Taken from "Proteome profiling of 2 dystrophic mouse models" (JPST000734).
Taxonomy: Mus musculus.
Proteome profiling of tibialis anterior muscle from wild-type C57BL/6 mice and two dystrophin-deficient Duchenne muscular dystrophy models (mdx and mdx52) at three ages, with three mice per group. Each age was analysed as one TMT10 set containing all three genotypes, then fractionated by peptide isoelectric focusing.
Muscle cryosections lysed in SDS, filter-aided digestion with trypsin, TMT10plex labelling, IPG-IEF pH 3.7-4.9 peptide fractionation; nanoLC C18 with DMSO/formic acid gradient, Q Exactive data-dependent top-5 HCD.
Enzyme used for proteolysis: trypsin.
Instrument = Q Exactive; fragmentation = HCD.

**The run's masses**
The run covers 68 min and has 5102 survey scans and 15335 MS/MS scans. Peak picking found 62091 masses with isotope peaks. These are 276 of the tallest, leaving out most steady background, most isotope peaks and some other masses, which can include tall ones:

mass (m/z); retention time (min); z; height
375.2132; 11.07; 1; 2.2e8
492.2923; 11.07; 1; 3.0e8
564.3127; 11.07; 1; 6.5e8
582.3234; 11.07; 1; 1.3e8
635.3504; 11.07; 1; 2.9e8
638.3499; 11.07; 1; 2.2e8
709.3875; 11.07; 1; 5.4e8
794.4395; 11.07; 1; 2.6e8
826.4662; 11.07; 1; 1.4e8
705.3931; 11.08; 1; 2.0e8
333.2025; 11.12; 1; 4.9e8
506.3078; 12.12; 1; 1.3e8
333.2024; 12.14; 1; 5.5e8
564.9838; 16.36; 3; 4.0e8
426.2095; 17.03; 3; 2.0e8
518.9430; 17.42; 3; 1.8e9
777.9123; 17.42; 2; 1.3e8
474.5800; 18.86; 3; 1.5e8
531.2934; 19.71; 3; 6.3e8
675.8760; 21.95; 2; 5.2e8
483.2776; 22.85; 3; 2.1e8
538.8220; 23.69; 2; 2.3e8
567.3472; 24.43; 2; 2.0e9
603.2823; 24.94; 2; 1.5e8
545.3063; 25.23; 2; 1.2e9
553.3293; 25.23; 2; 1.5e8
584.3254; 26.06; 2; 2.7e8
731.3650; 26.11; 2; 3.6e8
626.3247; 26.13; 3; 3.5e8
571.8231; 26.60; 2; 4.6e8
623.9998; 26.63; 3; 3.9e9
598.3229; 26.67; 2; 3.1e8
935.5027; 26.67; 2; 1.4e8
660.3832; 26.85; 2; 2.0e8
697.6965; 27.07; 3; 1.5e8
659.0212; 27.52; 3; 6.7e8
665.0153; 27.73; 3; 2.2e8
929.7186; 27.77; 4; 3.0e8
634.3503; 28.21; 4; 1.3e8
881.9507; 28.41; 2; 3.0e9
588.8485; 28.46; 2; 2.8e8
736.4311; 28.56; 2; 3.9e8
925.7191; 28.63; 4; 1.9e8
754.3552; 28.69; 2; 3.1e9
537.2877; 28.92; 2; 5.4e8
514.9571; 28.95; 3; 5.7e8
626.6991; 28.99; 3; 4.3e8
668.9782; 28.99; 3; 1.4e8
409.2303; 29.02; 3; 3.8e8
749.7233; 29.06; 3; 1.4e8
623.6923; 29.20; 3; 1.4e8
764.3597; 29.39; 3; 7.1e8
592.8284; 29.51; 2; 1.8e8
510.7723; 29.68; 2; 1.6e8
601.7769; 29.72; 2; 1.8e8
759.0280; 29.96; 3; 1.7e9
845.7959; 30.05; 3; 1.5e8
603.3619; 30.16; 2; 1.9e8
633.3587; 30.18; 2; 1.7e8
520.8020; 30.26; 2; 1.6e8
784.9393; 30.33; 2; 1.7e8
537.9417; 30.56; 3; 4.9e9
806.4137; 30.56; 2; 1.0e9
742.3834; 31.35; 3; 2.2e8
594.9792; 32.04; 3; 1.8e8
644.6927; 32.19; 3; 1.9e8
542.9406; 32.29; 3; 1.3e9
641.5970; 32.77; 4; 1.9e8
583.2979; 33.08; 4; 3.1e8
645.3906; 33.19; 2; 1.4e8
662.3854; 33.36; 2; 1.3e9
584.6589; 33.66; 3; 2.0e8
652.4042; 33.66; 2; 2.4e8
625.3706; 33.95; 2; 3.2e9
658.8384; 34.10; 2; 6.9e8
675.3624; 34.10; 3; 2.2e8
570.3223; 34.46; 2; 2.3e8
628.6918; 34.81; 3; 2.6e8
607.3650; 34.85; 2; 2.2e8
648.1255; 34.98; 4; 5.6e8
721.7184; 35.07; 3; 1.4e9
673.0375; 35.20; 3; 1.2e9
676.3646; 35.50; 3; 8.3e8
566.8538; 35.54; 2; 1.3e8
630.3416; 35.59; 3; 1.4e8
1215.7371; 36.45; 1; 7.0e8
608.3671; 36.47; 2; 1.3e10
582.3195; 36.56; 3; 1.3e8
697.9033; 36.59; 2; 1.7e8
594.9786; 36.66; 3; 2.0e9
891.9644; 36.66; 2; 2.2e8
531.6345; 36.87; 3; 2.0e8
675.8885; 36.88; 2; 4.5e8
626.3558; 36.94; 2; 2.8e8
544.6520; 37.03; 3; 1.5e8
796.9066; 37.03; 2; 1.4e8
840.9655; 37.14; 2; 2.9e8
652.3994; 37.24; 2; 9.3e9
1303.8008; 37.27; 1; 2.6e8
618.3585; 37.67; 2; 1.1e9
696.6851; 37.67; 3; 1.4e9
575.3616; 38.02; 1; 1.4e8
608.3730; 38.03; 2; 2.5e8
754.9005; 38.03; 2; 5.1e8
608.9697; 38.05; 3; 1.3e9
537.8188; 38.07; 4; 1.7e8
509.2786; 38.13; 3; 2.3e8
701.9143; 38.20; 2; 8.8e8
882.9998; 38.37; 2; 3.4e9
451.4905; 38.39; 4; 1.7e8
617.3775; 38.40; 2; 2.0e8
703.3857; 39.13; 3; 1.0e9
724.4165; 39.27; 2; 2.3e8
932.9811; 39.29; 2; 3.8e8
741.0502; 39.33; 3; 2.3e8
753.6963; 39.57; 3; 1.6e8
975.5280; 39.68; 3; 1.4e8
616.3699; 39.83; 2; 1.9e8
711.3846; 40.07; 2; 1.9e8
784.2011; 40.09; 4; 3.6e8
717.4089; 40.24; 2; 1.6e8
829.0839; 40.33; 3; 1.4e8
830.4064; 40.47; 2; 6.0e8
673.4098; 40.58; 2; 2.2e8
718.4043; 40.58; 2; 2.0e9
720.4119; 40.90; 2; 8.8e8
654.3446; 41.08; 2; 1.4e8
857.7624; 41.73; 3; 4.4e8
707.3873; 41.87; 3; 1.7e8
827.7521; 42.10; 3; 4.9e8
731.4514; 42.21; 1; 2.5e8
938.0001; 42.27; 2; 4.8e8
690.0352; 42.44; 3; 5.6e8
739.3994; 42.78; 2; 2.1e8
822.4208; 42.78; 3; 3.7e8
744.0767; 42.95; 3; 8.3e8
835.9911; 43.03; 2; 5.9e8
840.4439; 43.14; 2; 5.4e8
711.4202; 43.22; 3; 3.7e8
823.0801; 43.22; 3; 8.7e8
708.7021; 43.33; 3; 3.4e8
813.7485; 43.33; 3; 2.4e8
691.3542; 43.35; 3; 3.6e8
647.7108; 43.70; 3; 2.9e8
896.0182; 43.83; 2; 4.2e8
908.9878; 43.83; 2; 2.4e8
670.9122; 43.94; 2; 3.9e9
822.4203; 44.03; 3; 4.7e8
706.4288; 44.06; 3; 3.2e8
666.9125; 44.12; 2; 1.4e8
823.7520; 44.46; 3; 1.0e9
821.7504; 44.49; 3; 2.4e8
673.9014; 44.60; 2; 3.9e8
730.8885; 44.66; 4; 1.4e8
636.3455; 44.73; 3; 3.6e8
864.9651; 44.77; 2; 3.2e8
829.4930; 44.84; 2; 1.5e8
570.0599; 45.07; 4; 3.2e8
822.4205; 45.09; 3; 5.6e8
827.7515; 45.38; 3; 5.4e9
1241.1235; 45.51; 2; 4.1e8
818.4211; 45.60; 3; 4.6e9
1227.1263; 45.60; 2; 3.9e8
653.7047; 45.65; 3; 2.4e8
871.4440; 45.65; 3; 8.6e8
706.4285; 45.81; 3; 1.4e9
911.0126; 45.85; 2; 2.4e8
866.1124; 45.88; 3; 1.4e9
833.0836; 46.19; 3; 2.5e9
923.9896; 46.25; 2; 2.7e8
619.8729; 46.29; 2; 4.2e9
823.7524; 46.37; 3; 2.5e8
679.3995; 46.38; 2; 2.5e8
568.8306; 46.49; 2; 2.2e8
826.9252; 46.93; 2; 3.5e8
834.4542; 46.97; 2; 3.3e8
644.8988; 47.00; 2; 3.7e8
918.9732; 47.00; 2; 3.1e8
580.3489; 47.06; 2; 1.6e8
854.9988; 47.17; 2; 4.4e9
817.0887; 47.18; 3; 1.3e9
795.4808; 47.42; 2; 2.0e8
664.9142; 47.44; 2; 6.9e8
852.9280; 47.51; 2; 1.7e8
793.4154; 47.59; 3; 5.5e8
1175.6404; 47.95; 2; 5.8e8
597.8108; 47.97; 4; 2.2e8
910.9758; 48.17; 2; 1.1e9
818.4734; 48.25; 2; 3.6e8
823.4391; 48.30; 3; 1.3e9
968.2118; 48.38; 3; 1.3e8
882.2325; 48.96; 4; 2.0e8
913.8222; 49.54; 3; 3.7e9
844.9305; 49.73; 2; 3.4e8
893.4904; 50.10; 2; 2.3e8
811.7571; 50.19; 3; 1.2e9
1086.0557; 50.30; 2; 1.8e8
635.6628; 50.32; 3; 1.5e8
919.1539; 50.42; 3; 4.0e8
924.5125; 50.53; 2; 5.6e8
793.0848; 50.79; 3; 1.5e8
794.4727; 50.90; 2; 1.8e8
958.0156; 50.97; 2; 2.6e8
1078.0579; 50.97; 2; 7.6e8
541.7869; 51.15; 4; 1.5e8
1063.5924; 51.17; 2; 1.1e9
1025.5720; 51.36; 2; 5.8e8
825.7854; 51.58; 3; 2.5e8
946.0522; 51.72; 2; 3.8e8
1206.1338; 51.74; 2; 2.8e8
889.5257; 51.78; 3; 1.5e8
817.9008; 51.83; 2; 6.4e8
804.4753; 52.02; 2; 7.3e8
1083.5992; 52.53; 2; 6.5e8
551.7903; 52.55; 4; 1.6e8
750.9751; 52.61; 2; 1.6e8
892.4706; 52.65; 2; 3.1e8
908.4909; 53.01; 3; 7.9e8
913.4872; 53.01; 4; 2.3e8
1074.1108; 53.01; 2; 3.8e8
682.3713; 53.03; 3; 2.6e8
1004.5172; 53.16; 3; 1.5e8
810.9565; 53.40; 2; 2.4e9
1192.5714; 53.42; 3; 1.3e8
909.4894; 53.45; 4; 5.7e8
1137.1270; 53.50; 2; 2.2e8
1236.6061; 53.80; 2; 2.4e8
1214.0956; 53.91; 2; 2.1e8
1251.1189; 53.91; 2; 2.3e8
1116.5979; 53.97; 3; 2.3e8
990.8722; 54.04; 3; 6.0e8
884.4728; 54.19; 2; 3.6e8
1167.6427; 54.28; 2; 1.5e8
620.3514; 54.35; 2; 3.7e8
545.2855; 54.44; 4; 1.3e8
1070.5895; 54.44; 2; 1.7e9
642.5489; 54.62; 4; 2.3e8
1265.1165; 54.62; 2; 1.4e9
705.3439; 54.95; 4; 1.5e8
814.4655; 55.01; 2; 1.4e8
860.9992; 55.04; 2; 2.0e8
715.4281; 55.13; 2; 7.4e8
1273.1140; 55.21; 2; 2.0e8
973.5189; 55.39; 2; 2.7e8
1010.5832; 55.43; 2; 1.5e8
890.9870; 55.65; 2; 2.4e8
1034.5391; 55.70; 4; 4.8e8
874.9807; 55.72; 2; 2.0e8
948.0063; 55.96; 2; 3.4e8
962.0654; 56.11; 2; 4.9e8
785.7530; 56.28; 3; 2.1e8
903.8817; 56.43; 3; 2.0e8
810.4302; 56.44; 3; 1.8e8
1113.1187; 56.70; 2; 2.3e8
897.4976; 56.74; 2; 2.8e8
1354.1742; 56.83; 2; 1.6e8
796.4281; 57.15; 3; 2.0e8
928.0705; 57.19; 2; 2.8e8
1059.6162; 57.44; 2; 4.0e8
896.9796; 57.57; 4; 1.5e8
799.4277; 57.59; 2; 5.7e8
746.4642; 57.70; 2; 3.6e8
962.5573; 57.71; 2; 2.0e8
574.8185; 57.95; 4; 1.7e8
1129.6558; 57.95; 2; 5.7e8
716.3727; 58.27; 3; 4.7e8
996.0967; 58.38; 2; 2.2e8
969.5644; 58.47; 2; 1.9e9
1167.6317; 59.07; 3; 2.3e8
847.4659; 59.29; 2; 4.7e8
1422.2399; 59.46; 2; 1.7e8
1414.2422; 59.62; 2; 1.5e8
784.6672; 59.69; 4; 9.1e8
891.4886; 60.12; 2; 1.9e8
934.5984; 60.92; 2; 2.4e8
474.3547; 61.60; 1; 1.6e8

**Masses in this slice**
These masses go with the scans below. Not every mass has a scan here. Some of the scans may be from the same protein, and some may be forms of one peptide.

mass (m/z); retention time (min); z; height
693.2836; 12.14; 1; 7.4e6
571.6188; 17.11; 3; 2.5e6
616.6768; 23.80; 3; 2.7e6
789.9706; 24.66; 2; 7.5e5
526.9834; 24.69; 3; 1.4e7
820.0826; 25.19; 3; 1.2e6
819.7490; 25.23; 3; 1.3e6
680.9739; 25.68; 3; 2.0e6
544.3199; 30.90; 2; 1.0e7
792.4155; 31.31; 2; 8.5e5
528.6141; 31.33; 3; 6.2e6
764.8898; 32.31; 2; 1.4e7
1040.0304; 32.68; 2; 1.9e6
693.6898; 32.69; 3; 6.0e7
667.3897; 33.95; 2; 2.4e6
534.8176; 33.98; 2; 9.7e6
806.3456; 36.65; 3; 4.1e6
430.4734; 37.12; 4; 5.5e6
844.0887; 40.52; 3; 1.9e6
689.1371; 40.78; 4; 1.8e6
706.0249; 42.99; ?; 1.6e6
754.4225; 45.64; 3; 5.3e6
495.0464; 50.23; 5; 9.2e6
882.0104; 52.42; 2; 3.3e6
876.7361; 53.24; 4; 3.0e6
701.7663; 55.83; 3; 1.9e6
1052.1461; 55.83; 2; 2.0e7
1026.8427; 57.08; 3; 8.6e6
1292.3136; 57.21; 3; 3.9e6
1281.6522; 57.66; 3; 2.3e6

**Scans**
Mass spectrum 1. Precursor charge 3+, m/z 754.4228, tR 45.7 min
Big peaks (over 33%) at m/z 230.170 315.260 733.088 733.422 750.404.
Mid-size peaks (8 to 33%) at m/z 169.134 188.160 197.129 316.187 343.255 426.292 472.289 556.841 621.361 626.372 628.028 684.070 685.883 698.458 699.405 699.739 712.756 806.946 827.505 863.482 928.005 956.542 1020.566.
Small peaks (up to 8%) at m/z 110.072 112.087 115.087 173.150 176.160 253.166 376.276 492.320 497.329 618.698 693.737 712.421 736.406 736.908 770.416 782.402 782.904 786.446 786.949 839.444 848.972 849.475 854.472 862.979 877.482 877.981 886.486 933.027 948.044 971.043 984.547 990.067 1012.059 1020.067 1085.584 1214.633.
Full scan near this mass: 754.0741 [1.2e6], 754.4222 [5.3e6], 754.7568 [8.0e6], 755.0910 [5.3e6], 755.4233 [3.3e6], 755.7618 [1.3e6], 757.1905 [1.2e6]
Identified fragments: 316.187: y3 +PVT; 472.289: y4 +R; 698.458: y6 +LL; 827.505: y7 +E; 956.542: y8 +E; 1085.584: y9 +E; 1214.633: y10 +E; 786.446: y11²⁺ +K(tmt); 886.486: y13²⁺ +AE; 343.255: b1 +(tmt)-I; 782.402: b9²⁺; 877.482: y13-H2O²⁺; 877.981: y13-NH3²⁺; 426.292: b2-CH4SO; 497.329: b3-CH4SO; 626.372: b4-CH4SO; 315.260: a1; 733.088: prec-CH4SO³⁺; 112.087: imm(R-NH3); 230.170: intact tag; 733.422: prec-CH4SO³⁺+i; 782.904: b9²⁺+i; 786.949: y11²⁺+i
Matches: {"(tmt)-IM(ox)AEK(tmt)EEEELLRPVT": 0.99}
Protein: Titin (Ttn, A2ASS6)

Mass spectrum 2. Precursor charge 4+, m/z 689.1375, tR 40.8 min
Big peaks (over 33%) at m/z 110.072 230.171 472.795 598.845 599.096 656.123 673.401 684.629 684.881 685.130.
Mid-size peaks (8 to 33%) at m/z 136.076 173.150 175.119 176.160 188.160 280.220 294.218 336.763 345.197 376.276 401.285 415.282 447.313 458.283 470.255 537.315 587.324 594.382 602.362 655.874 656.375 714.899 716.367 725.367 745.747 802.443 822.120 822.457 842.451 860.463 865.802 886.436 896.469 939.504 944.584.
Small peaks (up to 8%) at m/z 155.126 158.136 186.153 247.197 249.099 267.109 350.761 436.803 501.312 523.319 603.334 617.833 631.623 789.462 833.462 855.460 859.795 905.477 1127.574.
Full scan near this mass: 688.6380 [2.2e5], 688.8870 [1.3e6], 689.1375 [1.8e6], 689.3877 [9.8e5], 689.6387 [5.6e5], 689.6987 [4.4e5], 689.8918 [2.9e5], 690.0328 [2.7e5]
Identified fragments: none
Matches: no peptide assigned

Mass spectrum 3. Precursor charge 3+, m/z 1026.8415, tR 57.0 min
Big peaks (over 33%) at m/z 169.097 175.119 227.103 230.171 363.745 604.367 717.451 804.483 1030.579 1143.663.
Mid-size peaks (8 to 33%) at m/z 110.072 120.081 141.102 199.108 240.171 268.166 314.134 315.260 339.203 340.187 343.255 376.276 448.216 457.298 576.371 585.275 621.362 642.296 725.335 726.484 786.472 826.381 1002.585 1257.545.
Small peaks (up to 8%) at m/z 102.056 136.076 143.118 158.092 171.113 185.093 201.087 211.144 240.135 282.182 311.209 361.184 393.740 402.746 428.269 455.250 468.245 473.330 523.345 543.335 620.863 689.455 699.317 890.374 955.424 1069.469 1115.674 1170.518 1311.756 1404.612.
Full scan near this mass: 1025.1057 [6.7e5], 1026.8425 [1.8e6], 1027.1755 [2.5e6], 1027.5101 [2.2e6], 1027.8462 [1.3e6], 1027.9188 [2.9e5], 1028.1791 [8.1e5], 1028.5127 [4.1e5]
Identified fragments: 175.119: y1 +R; 361.184: y3 +AD; 448.216: y4 +S; 585.275: y5 +H; 642.296: y6 +G; 890.374: y8 +TM(ox); 343.255: b1 +(tmt)-L; 457.298: b2 +N; 604.367: b3 +F; 717.451: b4 +L; 804.483: b5 +S; 1030.579: b7 +PE; 1143.663: b8 +L; 1311.756: b10 +PA; 158.092: y1-NH3; 725.335: y7-CH4SO; 826.381: y8-CH4SO; 955.424: y9-CH4SO; 1069.469: y10-CH4SO; 1170.518: y11-CH4SO; 1257.545: y12-CH4SO; 1404.612: y13-CH4SO; 786.472: b5-H2O; 315.260: a1; 576.371: a3; 689.455: a4; 1002.585: a7; 1115.674: a8; 141.102: int PA-CO; 143.118: int AV-CO; 169.097: int PA; 171.113: int AV; 185.093: int SP; 199.108: int PE-CO; 201.087: int AE; 211.144: int LP; 227.103: int PE; 268.166: int PAV; 282.182: int LPA; 314.134: int SPE; 339.203: int PAVA; 340.187: int PEL; 468.245: int PAVAE; 102.056: imm(E); 110.072: imm(H); 120.081: imm(F); 230.171: intact tag
Matches: {"(tmt)-LNFLSPELPAVAEFSTNETM(ox)GHSADR": 0.99}
Protein: Trifunctional enzyme subunit beta, mitochondrial (Hadhb, Q99JY0)

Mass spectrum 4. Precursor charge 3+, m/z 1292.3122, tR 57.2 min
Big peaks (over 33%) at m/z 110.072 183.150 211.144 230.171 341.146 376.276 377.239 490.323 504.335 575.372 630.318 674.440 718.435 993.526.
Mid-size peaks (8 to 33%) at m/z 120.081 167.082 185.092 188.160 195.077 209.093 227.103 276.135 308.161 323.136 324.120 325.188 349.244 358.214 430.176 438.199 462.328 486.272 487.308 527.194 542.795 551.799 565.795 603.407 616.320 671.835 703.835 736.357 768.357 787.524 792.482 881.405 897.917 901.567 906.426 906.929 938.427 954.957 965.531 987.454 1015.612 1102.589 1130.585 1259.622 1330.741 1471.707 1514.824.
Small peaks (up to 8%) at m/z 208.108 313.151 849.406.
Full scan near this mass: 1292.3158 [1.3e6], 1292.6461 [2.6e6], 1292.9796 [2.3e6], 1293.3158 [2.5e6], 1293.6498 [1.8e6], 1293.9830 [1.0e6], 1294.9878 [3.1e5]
Identified fragments: 376.276: y1 +K(tmt); 504.335: y2 +Q; 575.372: y3 +A; 674.440: y4 +V; 787.524: y5 +L; 901.567: y6 +N; 1015.612: y7 +N; 1330.741: y10 +PSM; 1514.824: y12 +PS; 377.239: b1 +(tmt)-F; 490.323: b2 +I; 603.407: b3 +L; 718.435: b4 +D; 993.526: b6 +GW(diox); 1130.585: b7 +H; 565.795: b7²⁺; 1259.622: b8 +E; 630.318: b8²⁺; 703.835: b9²⁺ +M(ox); 768.357: b10²⁺ +E; 881.405: b12²⁺ +PE; 938.427: b13²⁺ +N; 487.308: y2-NH3; 1471.707: b10-CH4SO; 349.244: a1; 462.328: a2; 965.531: a6; 1102.589: a7; 167.082: int PS-H2O; 183.150: int PL-CO; 185.092: int PS; 209.093: int EP-H2O; 211.144: int PL; 227.103: int EP; 276.135: int FQ; 313.151: int QPS; 323.136: int PEN-H2O; 325.188: int NPL; 341.146: int PEN; 358.214: int PLF; 430.176: int PSMN; 438.199: int PENP; 486.272: int PLFQ; 110.072: imm(H); 120.081: imm(F); 230.171: intact tag
Matches: {"(tmt)-FILDGW(diox)HEM(ox)EPENPLFQPSPSMNNLVAQK(tmt)": 0.90}
Protein: Hydroxyacyl-coenzyme A dehydrogenase, mitochondrial (Hadh, Q61425)

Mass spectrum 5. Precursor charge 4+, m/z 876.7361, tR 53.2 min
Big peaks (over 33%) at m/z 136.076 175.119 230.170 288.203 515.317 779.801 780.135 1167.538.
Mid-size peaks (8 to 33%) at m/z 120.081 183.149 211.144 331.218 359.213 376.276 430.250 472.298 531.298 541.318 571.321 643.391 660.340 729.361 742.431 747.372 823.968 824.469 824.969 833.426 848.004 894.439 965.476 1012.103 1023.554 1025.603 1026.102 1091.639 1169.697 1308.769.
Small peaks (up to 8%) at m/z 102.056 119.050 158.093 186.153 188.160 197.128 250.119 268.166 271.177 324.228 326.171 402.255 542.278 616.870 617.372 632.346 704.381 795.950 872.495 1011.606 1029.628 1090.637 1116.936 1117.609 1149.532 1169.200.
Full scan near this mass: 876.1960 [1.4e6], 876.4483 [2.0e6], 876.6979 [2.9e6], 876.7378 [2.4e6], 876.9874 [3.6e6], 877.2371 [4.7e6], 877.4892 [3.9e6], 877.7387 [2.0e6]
Identified fragments: 175.119: y1 +R; 288.203: y2 +I; 571.321: y5 +GPE; 1029.628: y7 +TK(tmt); 515.317: y7²⁺; 848.004: y14²⁺; 1169.200: y19²⁺; 779.801: y19³⁺; 359.213: b1 +(tmt)-E; 430.250: b2 +A; 531.298: b3 +T; 660.340: b4 +E; 747.372: b5 +S; 894.439: b6 +F; 965.476: b7 +A; 1167.538: b9 +SD; 158.093: y1-NH3; 271.177: y2-NH3; 1011.606: y7-H2O; 729.361: b5-H2O; 1149.532: b9-H2O; 331.218: a1; 402.255: a2; 632.346: a4; 183.149: int PI-CO; 197.128: int PV; 211.144: int PI; 268.166: int PVA; 324.228: int PIL; 326.171: int DPI; 643.391: int PILYR; 102.056: imm(E); 120.081: imm(F); 136.076: imm(Y); 230.170: intact tag; 780.135: y19³⁺+i; 1169.697: y19²⁺+i
Matches: {"(tmt)-EATESFASDPILYRPVAVALDTK(tmt)GPEIR": 0.90}
Protein: Pyruvate kinase PKM (Pkm, P52480)

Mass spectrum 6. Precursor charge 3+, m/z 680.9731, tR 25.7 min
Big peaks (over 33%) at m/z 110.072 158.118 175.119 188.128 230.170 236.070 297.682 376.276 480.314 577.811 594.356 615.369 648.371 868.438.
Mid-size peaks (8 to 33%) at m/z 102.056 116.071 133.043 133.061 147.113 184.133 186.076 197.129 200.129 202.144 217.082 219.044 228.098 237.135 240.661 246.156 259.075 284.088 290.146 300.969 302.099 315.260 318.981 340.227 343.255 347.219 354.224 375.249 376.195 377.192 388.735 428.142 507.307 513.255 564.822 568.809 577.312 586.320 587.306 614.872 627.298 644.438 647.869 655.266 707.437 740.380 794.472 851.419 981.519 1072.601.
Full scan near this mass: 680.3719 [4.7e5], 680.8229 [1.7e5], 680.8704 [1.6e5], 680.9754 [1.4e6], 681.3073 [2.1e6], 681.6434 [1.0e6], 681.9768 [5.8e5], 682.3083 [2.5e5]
Identified fragments: none
Matches: not identified

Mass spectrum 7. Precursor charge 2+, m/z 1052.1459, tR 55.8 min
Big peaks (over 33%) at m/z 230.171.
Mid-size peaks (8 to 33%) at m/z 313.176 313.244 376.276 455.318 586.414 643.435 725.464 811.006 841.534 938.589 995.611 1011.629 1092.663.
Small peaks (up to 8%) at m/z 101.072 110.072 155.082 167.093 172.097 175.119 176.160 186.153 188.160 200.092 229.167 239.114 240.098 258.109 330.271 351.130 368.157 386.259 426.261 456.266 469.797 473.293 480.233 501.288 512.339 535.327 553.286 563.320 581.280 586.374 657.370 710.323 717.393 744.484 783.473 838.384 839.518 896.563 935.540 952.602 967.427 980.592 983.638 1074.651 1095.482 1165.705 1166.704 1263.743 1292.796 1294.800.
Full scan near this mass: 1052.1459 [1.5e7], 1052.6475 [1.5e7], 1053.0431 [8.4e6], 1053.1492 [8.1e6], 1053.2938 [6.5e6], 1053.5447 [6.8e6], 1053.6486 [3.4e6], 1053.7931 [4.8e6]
Identified fragments: 376.276: y1 +K(tmt); 586.414: y3 +PI; 643.435: y4 +G; 744.484: y5 +T; 841.534: y6 +P; 938.589: y7 +P; 469.797: y7²⁺; 995.611: y8 +G; 1092.663: y9 +P; 1011.629: b6; 1165.705: b8 +PG; 1074.651: y9-H2O; 983.638: a6; 563.320: int PPTGPI; 230.171: intact tag; 1166.704: b8+i
Matches: {"(tmt)-VIILDK(succ)PGPPTGPIK(tmt)": 0.85}
Protein: Titin (Ttn, A2ASS6)

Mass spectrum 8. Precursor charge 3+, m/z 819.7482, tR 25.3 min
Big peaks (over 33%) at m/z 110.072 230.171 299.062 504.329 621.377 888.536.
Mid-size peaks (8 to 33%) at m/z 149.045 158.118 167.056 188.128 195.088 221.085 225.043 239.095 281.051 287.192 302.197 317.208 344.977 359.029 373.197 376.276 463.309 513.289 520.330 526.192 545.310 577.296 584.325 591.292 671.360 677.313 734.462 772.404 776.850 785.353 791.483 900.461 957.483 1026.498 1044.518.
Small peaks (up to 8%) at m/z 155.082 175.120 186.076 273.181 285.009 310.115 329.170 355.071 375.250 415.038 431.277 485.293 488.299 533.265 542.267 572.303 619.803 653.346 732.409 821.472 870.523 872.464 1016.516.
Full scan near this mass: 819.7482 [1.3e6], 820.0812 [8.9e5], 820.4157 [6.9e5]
Identified fragments: 376.276: y1 +K(tmt); 463.309: y2 +S; 520.330: y3 +G; 621.377: y4 +T; 734.462: y5 +L; 791.483: y6 +G; 888.536: y7 +P; 287.192: b1 +(tmt)-G; 513.289: b3 +PE; 584.325: b4 +A; 671.360: b5 +S; 772.404: b6 +T; 900.461: b7 +Q; 957.483: b8 +G; 1044.518: b9 +S; 591.292: b10²⁺ +H; 619.803: b11²⁺ +G; 677.313: b12²⁺ +D; 785.353: b14²⁺ +TD; 870.523: y7-H2O; 653.346: b5-H2O; 1026.498: b9-H2O; 485.293: a3; 872.464: a7; 1016.516: a9; 155.082: int PG; 195.088: int HG; 310.115: int HGD; 110.072: imm(H); 230.171: intact tag
Matches: {"(tmt)-GPEASTQGSHGDTDPGLTGSK(tmt)": 0.99}
Protein: Condensin complex subunit 1 (Ncapd2, A0A0R4J0H7)

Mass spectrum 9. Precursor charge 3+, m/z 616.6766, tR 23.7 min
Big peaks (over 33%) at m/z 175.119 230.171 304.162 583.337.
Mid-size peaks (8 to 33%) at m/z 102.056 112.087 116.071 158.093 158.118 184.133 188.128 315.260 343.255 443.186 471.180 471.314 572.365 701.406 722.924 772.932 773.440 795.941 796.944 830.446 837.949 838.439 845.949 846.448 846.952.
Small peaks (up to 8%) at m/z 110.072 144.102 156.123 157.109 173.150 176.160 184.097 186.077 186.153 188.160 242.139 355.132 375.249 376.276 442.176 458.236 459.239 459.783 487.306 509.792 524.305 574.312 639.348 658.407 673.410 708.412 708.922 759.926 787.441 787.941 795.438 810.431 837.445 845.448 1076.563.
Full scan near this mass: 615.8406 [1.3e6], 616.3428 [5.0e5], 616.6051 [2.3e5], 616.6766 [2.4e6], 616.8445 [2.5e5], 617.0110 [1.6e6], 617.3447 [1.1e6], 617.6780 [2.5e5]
Identified fragments: 175.119: y1 +R; 304.162: y2 +E; 509.792: y5²⁺ +K(tmt)K(succ)E; 574.312: y6²⁺ +E; 343.255: b1 +(tmt)-L; 471.314: b2 +Q; 572.365: b3 +T; 701.406: b4 +E; 830.446: b5 +E; 708.412: b7²⁺ +K(tmt)K(succ); 772.932: b8²⁺ +E; 157.109: y1-H2O; 158.093: y1-NH3; 315.260: a1; 673.410: a4; 102.056: imm(E); 112.087: imm(R-NH3); 230.171: intact tag; 773.440: b8²⁺+i
Matches: {"(tmt)-LQTEEK(tmt)K(succ)EER": 0.85}
Protein: Titin (Ttn, A2ASS6)

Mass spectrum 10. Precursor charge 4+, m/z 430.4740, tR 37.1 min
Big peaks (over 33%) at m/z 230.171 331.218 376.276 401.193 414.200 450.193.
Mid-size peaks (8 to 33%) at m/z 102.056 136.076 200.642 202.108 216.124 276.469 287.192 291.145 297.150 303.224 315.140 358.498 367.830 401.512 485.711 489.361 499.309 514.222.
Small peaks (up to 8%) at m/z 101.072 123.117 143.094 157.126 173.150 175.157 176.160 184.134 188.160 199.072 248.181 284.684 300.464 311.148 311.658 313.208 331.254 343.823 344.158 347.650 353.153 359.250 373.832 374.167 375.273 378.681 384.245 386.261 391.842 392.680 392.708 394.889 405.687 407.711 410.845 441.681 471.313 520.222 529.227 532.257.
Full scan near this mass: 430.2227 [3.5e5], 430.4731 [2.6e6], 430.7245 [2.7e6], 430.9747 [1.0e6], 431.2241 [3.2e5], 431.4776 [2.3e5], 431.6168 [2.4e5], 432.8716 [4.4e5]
Identified fragments: 376.276: y1 +K(tmt); 489.361: y2 +L; 407.711: y5²⁺ +ASE(ca); 331.218: b1 +(tmt)-T; 499.309: b3 +PA; 359.250: y1-NH3; 303.224: a1; 471.313: a3; 101.072: imm(Q); 136.076: imm(Y); 230.171: intact tag
Matches: {"(tmt)-TPAQYDASELK(tmt), carrying a calcium ion in place of two protons (+37.947 Da) at an undetermined site": 0.90}
Protein: Annexin A2 (Anxa2, P07356)

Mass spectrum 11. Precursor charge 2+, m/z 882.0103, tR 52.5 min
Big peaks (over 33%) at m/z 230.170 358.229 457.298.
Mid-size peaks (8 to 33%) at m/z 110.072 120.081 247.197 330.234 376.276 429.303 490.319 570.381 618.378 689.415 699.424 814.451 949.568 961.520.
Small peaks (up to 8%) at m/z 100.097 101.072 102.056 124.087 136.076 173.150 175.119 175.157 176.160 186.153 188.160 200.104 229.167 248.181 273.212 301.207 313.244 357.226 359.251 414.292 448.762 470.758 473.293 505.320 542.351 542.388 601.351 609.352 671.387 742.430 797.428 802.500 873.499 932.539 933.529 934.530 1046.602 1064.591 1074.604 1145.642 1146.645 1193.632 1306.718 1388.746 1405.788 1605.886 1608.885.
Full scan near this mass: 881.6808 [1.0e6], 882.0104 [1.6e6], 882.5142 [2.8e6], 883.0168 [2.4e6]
Identified fragments: 376.276: y1 +K(tmt); 490.319: y2 +N; 618.378: y3 +Q; 689.415: y4 +A; 802.500: y5 +I; 949.568: y6 +F; 1064.591: y7 +D; 1193.632: y8 +E; 1306.718: y9 +I; 1405.788: y10 +V; 358.229: b1 +(tmt)-Q; 457.298: b2 +V; 570.381: b3 +I; 699.424: b4 +E; 814.451: b5 +D; 961.520: b6 +F; 1074.604: b7 +I; 1145.642: b8 +A; 359.251: y1-NH3; 473.293: y2-NH3; 601.351: y3-NH3; 932.539: y6-NH3; 797.428: b5-NH3; 330.234: a1; 429.303: a2; 542.388: a3; 933.529: a6; 873.499: prec-NH3²⁺; 200.104: int AQ; 101.072: imm(Q); 102.056: imm(E); 120.081: imm(F); 230.170: intact tag; 934.530: a6+i; 1146.645: b8+i
Matches: {"(tmt)-QVIEDFIAQNK(tmt)": 0.99}
Protein: DnaJ homolog subfamily C member 16 (Dnajc16, Q80TN4)

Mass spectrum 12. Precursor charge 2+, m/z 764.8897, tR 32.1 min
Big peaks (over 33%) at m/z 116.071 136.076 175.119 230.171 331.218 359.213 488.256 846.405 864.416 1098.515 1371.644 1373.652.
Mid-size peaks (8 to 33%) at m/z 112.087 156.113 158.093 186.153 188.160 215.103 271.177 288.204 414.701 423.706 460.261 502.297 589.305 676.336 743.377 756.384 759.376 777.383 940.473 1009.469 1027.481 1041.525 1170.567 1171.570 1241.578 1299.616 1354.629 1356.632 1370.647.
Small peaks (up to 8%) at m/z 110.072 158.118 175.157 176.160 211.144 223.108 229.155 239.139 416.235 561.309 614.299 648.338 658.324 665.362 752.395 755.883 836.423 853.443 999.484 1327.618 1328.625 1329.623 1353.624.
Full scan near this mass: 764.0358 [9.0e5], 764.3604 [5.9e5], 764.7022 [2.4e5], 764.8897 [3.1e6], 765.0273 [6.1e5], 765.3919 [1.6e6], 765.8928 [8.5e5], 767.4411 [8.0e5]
Identified fragments: 175.119: y1 +R; 288.204: y2 +L; 502.297: y4 +AE(me); 665.362: y5 +Y; 752.395: y6 +S; 853.443: y7 +T; 940.473: y8 +S; 1041.525: y9 +T; 1170.567: y10 +E; 359.213: b1 +(tmt)-E; 488.256: b2 +E; 589.305: b3 +T; 676.336: b4 +S; 777.383: b5 +T; 864.416: b6 +S; 1027.481: b7 +Y; 1098.515: b8 +A; 1241.578: b9 +E(me); 158.093: y1-NH3; 271.177: y2-NH3; 648.338: y5-NH3; 836.423: y7-NH3; 658.324: b4-H2O; 759.376: b5-H2O; 846.405: b6-H2O; 1009.469: b7-H2O; 331.218: a1; 460.261: a2; 561.309: a3; 999.484: a7; 755.883: prec-H2O²⁺; 215.103: int AE(me); 112.087: imm(R-NH3); 136.076: imm(Y); 230.171: intact tag; 756.384: prec-H2O²⁺+i; 1171.570: y10+i
Matches: {"(tmt)-EETSTSYAE(me)LR": 0.90}
Protein: Titin (Ttn, A2ASS6)

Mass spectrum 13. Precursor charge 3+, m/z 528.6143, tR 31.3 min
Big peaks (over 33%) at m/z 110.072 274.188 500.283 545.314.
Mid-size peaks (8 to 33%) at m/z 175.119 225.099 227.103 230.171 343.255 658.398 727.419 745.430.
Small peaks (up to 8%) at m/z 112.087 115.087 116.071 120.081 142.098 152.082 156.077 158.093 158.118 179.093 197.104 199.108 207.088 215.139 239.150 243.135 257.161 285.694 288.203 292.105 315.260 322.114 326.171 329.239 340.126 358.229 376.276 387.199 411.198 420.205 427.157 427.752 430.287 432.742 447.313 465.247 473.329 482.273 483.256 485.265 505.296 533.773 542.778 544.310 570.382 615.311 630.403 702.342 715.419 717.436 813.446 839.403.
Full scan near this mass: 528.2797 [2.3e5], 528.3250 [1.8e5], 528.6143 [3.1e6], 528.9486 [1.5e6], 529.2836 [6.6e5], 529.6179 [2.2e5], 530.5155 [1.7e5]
Identified fragments: 175.119: y1 +R; 274.188: y2 +V; 500.283: y4 +PE; 615.311: y5 +D; 702.342: y6 +S; 839.403: y7 +H; 420.205: y7²⁺; 343.255: b1 +(tmt)-L; 430.287: b2 +S; 545.314: b3 +D; 658.398: b4 +L; 745.430: b5 +S; 485.265: b7²⁺ +HS; 542.778: b8²⁺ +D; 158.093: y1-NH3; 257.161: y2-NH3; 482.273: y4-H2O; 483.256: y4-NH3; 411.198: y7-H2O²⁺; 727.419: b5-H2O; 432.742: b6-H2O²⁺; 533.773: b8-H2O²⁺; 315.260: a1; 630.403: a4; 717.436: a5; 197.104: int SH-CO; 199.108: int PE-CO; 207.088: int SH-H2O; 225.099: int SH; 227.103: int PE; 322.114: int HSD-H2O; 326.171: int PEV; 340.126: int HSD; 427.157: int SHSD; 110.072: imm(H); 112.087: imm(R-NH3); 230.171: intact tag
Matches: {"(tmt)-LSDLSHSDPEVR": 0.99}
Protein: HEAT repeat-containing protein 6 (Heatr6, Q6P1G0)

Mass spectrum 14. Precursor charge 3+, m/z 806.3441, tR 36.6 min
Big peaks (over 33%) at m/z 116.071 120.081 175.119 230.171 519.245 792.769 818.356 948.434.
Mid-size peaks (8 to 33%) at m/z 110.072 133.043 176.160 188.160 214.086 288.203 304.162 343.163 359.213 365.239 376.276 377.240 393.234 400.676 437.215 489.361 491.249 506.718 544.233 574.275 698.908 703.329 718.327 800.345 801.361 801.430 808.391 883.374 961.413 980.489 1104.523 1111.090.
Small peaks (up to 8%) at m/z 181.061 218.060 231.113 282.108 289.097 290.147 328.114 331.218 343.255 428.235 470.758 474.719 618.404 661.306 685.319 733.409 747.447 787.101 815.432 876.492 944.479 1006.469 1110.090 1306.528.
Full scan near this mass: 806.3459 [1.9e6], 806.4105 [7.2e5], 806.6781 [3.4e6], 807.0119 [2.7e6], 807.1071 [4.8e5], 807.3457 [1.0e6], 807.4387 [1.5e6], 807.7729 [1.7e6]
Identified fragments: 175.119: y1 +R; 290.147: y2 +D; 437.215: y3 +F; 574.275: y4 +H; 661.306: y5 +S; 718.327: y6 +G; 506.718: y8²⁺ +FM(ox); 800.345: y14²⁺; 359.213: b1 +(tmt)-E; 519.245: b2 +C(cam); 703.329: b4 +PS; 818.356: b5 +D; 961.413: b6 +E(me); 1306.528: b10; 801.361: y7-CH4SO; 948.434: y8-CH4SO; 474.719: y8-CH4SO²⁺; 1104.523: y10-CH4SO; 685.319: b4-H2O; 331.218: a1; 491.249: a2; 218.060: int C(cam)G; 289.097: int C(cam)GA; 110.072: imm(H); 120.081: imm(F); 133.043: imm(C(cam)); 230.171: intact tag
Matches: {"(tmt)-EC(cam)PSDE(me)C(cam)GAGVFM(ox)GSHFDR": 0.90}
Protein: Ubiquitin-ribosomal protein eS31 fusion protein (Rps27a, P62983)

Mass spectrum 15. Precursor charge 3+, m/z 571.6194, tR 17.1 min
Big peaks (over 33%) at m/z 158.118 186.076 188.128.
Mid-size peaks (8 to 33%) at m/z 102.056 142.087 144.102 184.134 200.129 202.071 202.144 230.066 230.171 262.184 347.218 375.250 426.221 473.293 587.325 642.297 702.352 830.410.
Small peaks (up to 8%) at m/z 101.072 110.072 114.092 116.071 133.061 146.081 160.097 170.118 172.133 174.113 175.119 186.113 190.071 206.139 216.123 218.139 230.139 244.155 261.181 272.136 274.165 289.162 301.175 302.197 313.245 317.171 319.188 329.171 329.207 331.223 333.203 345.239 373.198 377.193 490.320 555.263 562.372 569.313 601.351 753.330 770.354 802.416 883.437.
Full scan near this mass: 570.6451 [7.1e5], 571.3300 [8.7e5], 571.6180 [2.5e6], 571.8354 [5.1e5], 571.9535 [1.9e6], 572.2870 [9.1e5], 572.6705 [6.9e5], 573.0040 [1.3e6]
Identified fragments: 175.119: y1 +R; 289.162: y2 +N; 426.221: y3 +H; 555.263: y4 +E; 642.297: y5 +S; 770.354: y6 +Q; 883.437: y7 +L; 587.325: b2 +(tmt)-EK(succ); 702.352: b3 +D; 830.410: b4 +Q; 272.136: y2-NH3; 753.330: y6-NH3; 569.313: b2-H2O; 802.416: a4; 101.072: imm(Q); 102.056: imm(E); 110.072: imm(H); 230.171: intact tag
Matches: {"(tmt)-EK(succ)DQLQSEHNR": 0.85}
Protein: Beta-taxilin (Txlnb, Q8VBT1)

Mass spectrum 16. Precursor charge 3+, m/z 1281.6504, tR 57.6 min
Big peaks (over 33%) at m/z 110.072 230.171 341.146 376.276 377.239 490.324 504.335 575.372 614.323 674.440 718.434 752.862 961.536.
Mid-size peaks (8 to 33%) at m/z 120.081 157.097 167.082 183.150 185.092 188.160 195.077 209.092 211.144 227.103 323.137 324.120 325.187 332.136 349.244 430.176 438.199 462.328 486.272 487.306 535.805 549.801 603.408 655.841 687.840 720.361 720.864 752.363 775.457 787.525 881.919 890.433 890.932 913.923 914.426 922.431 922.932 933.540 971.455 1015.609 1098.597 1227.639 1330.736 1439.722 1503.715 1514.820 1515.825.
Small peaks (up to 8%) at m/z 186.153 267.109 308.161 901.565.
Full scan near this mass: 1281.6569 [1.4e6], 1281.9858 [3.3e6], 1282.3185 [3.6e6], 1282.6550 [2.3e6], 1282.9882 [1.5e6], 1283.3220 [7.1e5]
Relative to scan 4, the neutral mass is about 31.99 Da lighter. Recurring here: that scan's y2, y3, y4, y5, y6, y7, y10 and y12. Moved by the same mass, divided by the ion's charge: scan 4's b6 to 961.536, b7 to 1098.597, b7²⁺ to 549.801, b8 to 1227.639, b8²⁺ to 614.323.
Identified fragments: 376.276: y1 +K(tmt); 504.335: y2 +Q; 575.372: y3 +A; 674.440: y4 +V; 787.525: y5 +L; 901.565: y6 +N; 1015.609: y7 +N; 1330.736: y10 +PSM; 1514.820: y12 +PS; 377.239: b1 +(tmt)-F; 490.324: b2 +I; 603.408: b3 +L; 718.434: b4 +D; 775.457: b5 +G; 961.536: b6 +W; 1098.597: b7 +H; 549.801: b7²⁺; 1227.639: b8 +E; 614.323: b8²⁺; 687.840: b9²⁺ +M(ox); 1503.715: b10 +E; 752.363: b10²⁺; 922.431: b13²⁺ +PEN; 487.306: y2-NH3; 1439.722: b10-CH4SO; 913.923: b13-NH3²⁺; 349.244: a1; 462.328: a2; 933.540: a6; 157.097: int PS-CO; 167.082: int PS-H2O; 183.150: int PL-CO; 185.092: int PS; 209.092: int EP-H2O; 211.144: int PL; 227.103: int EP; 267.109: int HE; 323.137: int PEN-H2O; 325.187: int NPL; 341.146: int PEN; 430.176: int PSMN; 438.199: int PENP; 486.272: int PLFQ; 110.072: imm(H); 120.081: imm(F); 230.171: intact tag; 752.862: b10²⁺+i; 914.426: b13-NH3²⁺+i; 922.932: b13²⁺+i; 1515.825: y12+i
Matches: {"(tmt)-FILDGWHEM(ox)EPENPLFQPSPSMNNLVAQK(tmt)": 0.99}
Protein: Hydroxyacyl-coenzyme A dehydrogenase, mitochondrial (Hadh, Q61425)

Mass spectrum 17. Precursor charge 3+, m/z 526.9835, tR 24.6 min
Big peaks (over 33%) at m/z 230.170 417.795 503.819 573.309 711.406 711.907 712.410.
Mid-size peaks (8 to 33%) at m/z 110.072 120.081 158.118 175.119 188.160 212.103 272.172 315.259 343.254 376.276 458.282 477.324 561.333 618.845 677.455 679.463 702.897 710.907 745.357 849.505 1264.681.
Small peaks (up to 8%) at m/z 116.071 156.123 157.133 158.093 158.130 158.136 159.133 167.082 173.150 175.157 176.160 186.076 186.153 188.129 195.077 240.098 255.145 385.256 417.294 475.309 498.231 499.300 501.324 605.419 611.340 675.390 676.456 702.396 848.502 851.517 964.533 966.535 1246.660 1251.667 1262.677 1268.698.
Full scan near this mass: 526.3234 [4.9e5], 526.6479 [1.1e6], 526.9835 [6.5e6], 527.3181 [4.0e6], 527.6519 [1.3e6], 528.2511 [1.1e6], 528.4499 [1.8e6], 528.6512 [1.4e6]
Identified fragments: 376.276: y1 +K(tmt); 477.324: y2 +T; 417.795: y3²⁺ +K(tmt); 475.309: y4²⁺ +D; 503.819: y5²⁺ +G; 561.333: y6²⁺ +D; 618.845: y7²⁺ +D; 343.254: b1 +(tmt)-I; 458.282: b2 +D; 573.309: b3 +D; 745.357: b5 +GD; 315.259: a1; 230.170: intact tag
Matches: {"(tmt)-IDDGDK(tmt)TK(tmt)": 0.99}
Protein: eIF5-mimic protein 1 (Bzw2, Q91VK1)

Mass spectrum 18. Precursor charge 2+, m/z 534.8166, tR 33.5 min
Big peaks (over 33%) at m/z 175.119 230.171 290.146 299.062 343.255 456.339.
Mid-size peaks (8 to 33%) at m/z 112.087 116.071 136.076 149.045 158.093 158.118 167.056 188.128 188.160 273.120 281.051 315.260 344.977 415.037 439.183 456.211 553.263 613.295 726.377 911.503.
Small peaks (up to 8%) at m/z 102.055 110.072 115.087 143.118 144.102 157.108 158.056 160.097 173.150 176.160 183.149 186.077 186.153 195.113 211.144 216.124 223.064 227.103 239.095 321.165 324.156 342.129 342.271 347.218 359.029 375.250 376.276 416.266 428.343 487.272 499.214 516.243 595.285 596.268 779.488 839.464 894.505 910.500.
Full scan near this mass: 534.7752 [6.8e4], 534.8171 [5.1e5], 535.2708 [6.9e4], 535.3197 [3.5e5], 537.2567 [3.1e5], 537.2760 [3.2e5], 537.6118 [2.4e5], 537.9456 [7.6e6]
Identified fragments: 175.119: y1 +R; 290.146: y2 +D; 516.243: y4 +PE; 613.295: y5 +P; 726.377: y6 +L; 343.255: b1 +(tmt)-I; 456.339: b2 +L; 779.488: b5 +PPE; 157.108: y1-H2O; 158.093: y1-NH3; 273.120: y2-NH3; 499.214: y4-NH3; 595.285: y5-H2O; 596.268: y5-NH3; 315.260: a1; 428.343: a2; 183.149: int LP-CO; 195.113: int PP; 211.144: int LP; 227.103: int PE; 324.156: int PPE; 342.129: int PED; 439.183: int PPED; 102.055: imm(E); 112.087: imm(R-NH3); 230.171: intact tag
Matches: {"(tmt)-ILPPEDR": 0.99}
Protein: NADH dehydrogenase [ubiquinone] 1 alpha subcomplex assembly factor 4 (Ndufaf4, Q9D1H6)

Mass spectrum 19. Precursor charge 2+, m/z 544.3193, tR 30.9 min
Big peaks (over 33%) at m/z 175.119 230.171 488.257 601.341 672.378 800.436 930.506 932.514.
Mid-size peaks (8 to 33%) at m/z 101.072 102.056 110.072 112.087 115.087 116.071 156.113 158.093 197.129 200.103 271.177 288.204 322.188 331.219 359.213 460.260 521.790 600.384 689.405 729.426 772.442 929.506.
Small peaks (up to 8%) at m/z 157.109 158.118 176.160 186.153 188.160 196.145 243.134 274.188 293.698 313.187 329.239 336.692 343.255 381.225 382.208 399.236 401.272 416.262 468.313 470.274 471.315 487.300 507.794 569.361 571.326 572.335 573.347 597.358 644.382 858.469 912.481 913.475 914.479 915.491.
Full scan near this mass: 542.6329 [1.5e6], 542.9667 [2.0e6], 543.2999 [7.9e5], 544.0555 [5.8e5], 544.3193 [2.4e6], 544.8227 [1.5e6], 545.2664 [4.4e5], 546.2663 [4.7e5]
Identified fragments: 175.119: y1 +R; 288.204: y2 +I; 416.262: y3 +Q; 487.300: y4 +A; 600.384: y5 +L; 729.426: y6 +E; 359.213: b1 +(tmt)-E; 488.257: b2 +E; 601.341: b3 +L; 672.378: b4 +A; 800.436: b5 +Q; 157.109: y1-H2O; 158.093: y1-NH3; 271.177: y2-NH3; 399.236: y3-NH3; 470.274: y4-NH3; 331.219: a1; 460.260: a2; 573.347: a3; 644.382: a4; 772.442: a5; 200.103: int AQ; 243.134: int EL; 313.187: int LAQ; 101.072: imm(Q); 102.056: imm(E); 112.087: imm(R-NH3); 230.171: intact tag
Matches: {"(tmt)-EELAQIR": 0.85, "(tmt)-EELAQLR": 0.15}
These differ only by I and L, which have the same mass.
Protein: NEDD8 ultimate buster 1 (Nub1, P54729)

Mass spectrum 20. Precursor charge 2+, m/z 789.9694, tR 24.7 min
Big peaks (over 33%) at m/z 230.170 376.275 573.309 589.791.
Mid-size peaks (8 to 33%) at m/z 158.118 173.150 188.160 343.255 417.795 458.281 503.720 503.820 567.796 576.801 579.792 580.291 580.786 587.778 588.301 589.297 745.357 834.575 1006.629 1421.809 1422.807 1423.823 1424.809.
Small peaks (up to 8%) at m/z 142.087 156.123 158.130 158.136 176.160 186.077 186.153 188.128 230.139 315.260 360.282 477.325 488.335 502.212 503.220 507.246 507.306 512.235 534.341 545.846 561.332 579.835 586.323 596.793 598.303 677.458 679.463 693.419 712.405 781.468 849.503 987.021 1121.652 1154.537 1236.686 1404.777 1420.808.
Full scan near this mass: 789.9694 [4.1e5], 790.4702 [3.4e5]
Same neutral mass as scan 17, at another charge and at about the same time. Recurring here: scan 17's b1, b2, b3, b5, y1, y2, y5²⁺ and y6²⁺.
Identified fragments: 376.275: y1 +K(tmt); 477.325: y2 +T; 834.575: y3 +K(tmt); 1006.629: y5 +GD; 503.820: y5²⁺; 1121.652: y6 +D; 561.332: y6²⁺; 1236.686: y7 +D; 343.255: b1 +(tmt)-I; 458.281: b2 +D; 573.309: b3 +D; 745.357: b5 +GD; 315.260: a1; 230.170: intact tag
Matches: {"(tmt)-IDDGDK(tmt)TK(tmt)": 0.99}
Protein: eIF5-mimic protein 1 (Bzw2, Q91VK1)

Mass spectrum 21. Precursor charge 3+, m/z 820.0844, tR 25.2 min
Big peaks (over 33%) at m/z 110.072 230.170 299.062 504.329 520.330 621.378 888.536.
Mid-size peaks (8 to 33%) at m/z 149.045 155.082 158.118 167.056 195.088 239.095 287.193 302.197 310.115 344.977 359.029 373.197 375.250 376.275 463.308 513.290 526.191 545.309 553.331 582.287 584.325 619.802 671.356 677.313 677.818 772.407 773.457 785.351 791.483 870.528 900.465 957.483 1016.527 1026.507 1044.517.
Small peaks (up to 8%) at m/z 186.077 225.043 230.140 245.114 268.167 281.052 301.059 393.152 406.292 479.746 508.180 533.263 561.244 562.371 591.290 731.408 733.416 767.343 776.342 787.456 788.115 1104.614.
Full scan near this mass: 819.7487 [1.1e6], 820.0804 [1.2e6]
Identified fragments: 376.275: y1 +K(tmt); 463.308: y2 +S; 520.330: y3 +G; 621.378: y4 +T; 791.483: y6 +GL; 888.536: y7 +P; 1104.614: y9 +TD; 287.193: b1 +(tmt)-G; 513.290: b3 +PE; 584.325: b4 +A; 671.356: b5 +S; 772.407: b6 +T; 900.465: b7 +Q; 957.483: b8 +G; 1044.517: b9 +S; 591.290: b10²⁺ +H; 619.802: b11²⁺ +G; 677.313: b12²⁺ +D; 785.351: b14²⁺ +TD; 870.528: y7-H2O; 1026.507: b9-H2O; 582.287: b10-H2O²⁺; 776.342: b14-H2O²⁺; 1016.527: a9; 155.082: int PG; 195.088: int HG; 268.167: int PGL; 310.115: int HGD; 110.072: imm(H); 230.170: intact tag; 677.818: b12²⁺+i
Matches: {"(tmt)-GPEASTQGSHGDTDPGLTGSK(tmt) selected as M+1": 0.99}
Protein: Condensin complex subunit 1 (Ncapd2, A0A0R4J0H7)

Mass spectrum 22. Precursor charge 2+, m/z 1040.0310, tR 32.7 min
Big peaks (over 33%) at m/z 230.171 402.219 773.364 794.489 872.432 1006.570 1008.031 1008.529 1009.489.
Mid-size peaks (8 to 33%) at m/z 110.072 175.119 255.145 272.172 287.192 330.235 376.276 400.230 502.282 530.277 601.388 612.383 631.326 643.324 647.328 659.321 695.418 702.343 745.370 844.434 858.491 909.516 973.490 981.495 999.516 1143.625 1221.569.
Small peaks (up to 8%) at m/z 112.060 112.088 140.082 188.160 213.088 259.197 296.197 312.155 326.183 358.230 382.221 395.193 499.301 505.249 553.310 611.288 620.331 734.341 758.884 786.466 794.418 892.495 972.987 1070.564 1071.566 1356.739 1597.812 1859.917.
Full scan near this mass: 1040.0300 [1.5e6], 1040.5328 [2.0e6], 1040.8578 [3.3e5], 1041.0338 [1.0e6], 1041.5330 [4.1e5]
Identified fragments: 175.119: y1 +R; 272.172: y2 +P; 400.230: y3 +Q; 499.301: y4 +V; 612.383: y5 +L; 858.491: y7 +VM(ox); 1070.564: y9 +PD; 287.192: b1 +(tmt)-G; 402.219: b2 +D; 530.277: b3 +Q; 659.321: b4 +E; 773.364: b5 +N; 872.432: b6 +V; 1009.489: b7 +H; 1221.569: b9 +PD; 611.288: b9²⁺; 734.341: b11²⁺ +VM(ox); 255.145: y2-NH3; 382.221: y3-H2O; 695.418: y6-CH4SO; 794.489: y7-CH4SO; 909.516: y8-CH4SO; 1006.570: y9-CH4SO; 1143.625: y10-CH4SO; 1356.739: y12-CH4SO; 259.197: a1; 502.282: a3; 631.326: a4; 745.370: a5; 844.434: a6; 981.495: a7; 1008.031: prec-CH4SO²⁺; 213.088: int PD; 312.155: int PDV; 110.072: imm(H); 112.088: imm(R-NH3); 230.171: intact tag; 1008.529: prec-CH4SO²⁺+i; 1071.566: y9+i
Matches: {"(tmt)-GDQENVHPDVM(ox)LVQPR": 0.99}
Protein: Importin subunit beta-1 (Kpnb1, P70168)

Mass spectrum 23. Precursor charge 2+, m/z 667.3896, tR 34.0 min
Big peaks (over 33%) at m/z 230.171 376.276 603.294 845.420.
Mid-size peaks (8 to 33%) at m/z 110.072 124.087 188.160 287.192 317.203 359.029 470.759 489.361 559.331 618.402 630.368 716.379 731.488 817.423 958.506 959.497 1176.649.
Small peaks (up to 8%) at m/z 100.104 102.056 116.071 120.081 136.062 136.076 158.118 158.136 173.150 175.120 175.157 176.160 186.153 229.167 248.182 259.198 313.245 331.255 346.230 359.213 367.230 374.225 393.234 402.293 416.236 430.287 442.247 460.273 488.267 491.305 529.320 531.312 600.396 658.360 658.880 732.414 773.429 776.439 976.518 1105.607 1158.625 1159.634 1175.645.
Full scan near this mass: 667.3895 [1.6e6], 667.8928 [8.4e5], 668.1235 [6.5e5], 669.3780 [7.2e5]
Identified fragments: 376.276: y1 +K(tmt); 489.361: y2 +I; 618.402: y3 +E; 731.488: y4 +L; 287.192: b1 +(tmt)-G; 374.225: b2 +S; 488.267: b3 +N; 603.294: b4 +D; 716.379: b5 +L; 845.420: b6 +E; 958.506: b7 +I; 600.396: y3-H2O; 259.198: a1; 346.230: a2; 460.273: a3; 817.423: a6; 658.880: prec-NH3²⁺; 102.056: imm(E); 230.171: intact tag
Matches: {"(tmt)-GSNDLEIK(tmt)": 0.99}
Protein: Collagen alpha-2(V) chain (Col5a2, Q3U962)

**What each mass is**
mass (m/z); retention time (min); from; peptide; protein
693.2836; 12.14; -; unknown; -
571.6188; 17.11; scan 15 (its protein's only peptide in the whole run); (tmt)-EK(succ)DQLQSEHNR; Txlnb (rests on one peptide)
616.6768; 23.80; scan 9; (tmt)-LQTEEK(tmt)K(succ)EER; Ttn
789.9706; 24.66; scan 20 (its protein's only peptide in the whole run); (tmt)-IDDGDK(tmt)TK(tmt); Bzw2 (rests on one peptide)
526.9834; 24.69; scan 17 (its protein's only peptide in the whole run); (tmt)-IDDGDK(tmt)TK(tmt); Bzw2 (rests on one peptide)
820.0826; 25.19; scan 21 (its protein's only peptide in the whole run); (tmt)-GPEASTQGSHGDTDPGLTGSK(tmt) selected as M+1; Ncapd2 (rests on one peptide)
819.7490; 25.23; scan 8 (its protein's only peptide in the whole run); (tmt)-GPEASTQGSHGDTDPGLTGSK(tmt); Ncapd2 (rests on one peptide)
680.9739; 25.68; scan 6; unknown; -
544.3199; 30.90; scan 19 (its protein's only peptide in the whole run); (tmt)-EELAQIR; Nub1 (rests on one peptide)
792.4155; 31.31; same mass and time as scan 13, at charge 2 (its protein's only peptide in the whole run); (tmt)-LSDLSHSDPEVR; Heatr6 (rests on one peptide)
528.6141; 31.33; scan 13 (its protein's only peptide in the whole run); (tmt)-LSDLSHSDPEVR; Heatr6 (rests on one peptide)
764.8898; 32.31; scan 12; (tmt)-EETSTSYAE(me)LR; Ttn
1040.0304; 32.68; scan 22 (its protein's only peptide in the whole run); (tmt)-GDQENVHPDVM(ox)LVQPR; Kpnb1 (rests on one peptide)
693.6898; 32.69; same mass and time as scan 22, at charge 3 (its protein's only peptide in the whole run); (tmt)-GDQENVHPDVM(ox)LVQPR; Kpnb1 (rests on one peptide)
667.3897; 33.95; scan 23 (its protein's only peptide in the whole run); (tmt)-GSNDLEIK(tmt); Col5a2 (rests on one peptide)
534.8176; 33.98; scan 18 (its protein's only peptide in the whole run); (tmt)-ILPPEDR; Ndufaf4 (rests on one peptide)
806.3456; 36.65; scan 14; (tmt)-EC(cam)PSDE(me)C(cam)GAGVFM(ox)GSHFDR; Rps27a
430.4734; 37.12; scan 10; (tmt)-TPAQYDASELK(tmt) plus a calcium ion in place of two protons (+37.947 Da), site not determined; Anxa2
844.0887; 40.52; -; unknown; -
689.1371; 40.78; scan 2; unknown; -
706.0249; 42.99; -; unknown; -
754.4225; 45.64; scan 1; (tmt)-IM(ox)AEK(tmt)EEEELLRPVT; Ttn
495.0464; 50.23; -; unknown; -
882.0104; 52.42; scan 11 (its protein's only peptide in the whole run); (tmt)-QVIEDFIAQNK(tmt); Dnajc16 (rests on one peptide)
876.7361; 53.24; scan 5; (tmt)-EATESFASDPILYRPVAVALDTK(tmt)GPEIR; Pkm
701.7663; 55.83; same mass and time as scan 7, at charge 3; (tmt)-VIILDK(succ)PGPPTGPIK(tmt); Ttn
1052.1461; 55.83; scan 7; (tmt)-VIILDK(succ)PGPPTGPIK(tmt); Ttn
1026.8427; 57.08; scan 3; (tmt)-LNFLSPELPAVAEFSTNETM(ox)GHSADR; Hadhb
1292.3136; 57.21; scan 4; (tmt)-FILDGW(diox)HEM(ox)EPENPLFQPSPSMNNLVAQK(tmt); Hadh
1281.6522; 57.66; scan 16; (tmt)-FILDGWHEM(ox)EPENPLFQPSPSMNNLVAQK(tmt); Hadh

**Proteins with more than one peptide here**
- Scans 1, 7, 9 and 12: 4 peptides of Titin (Ttn, A2ASS6). These scans cover residues 31615-31629, 33745-33754, 33958-33968 and 33985-33999 of its 35213 residues.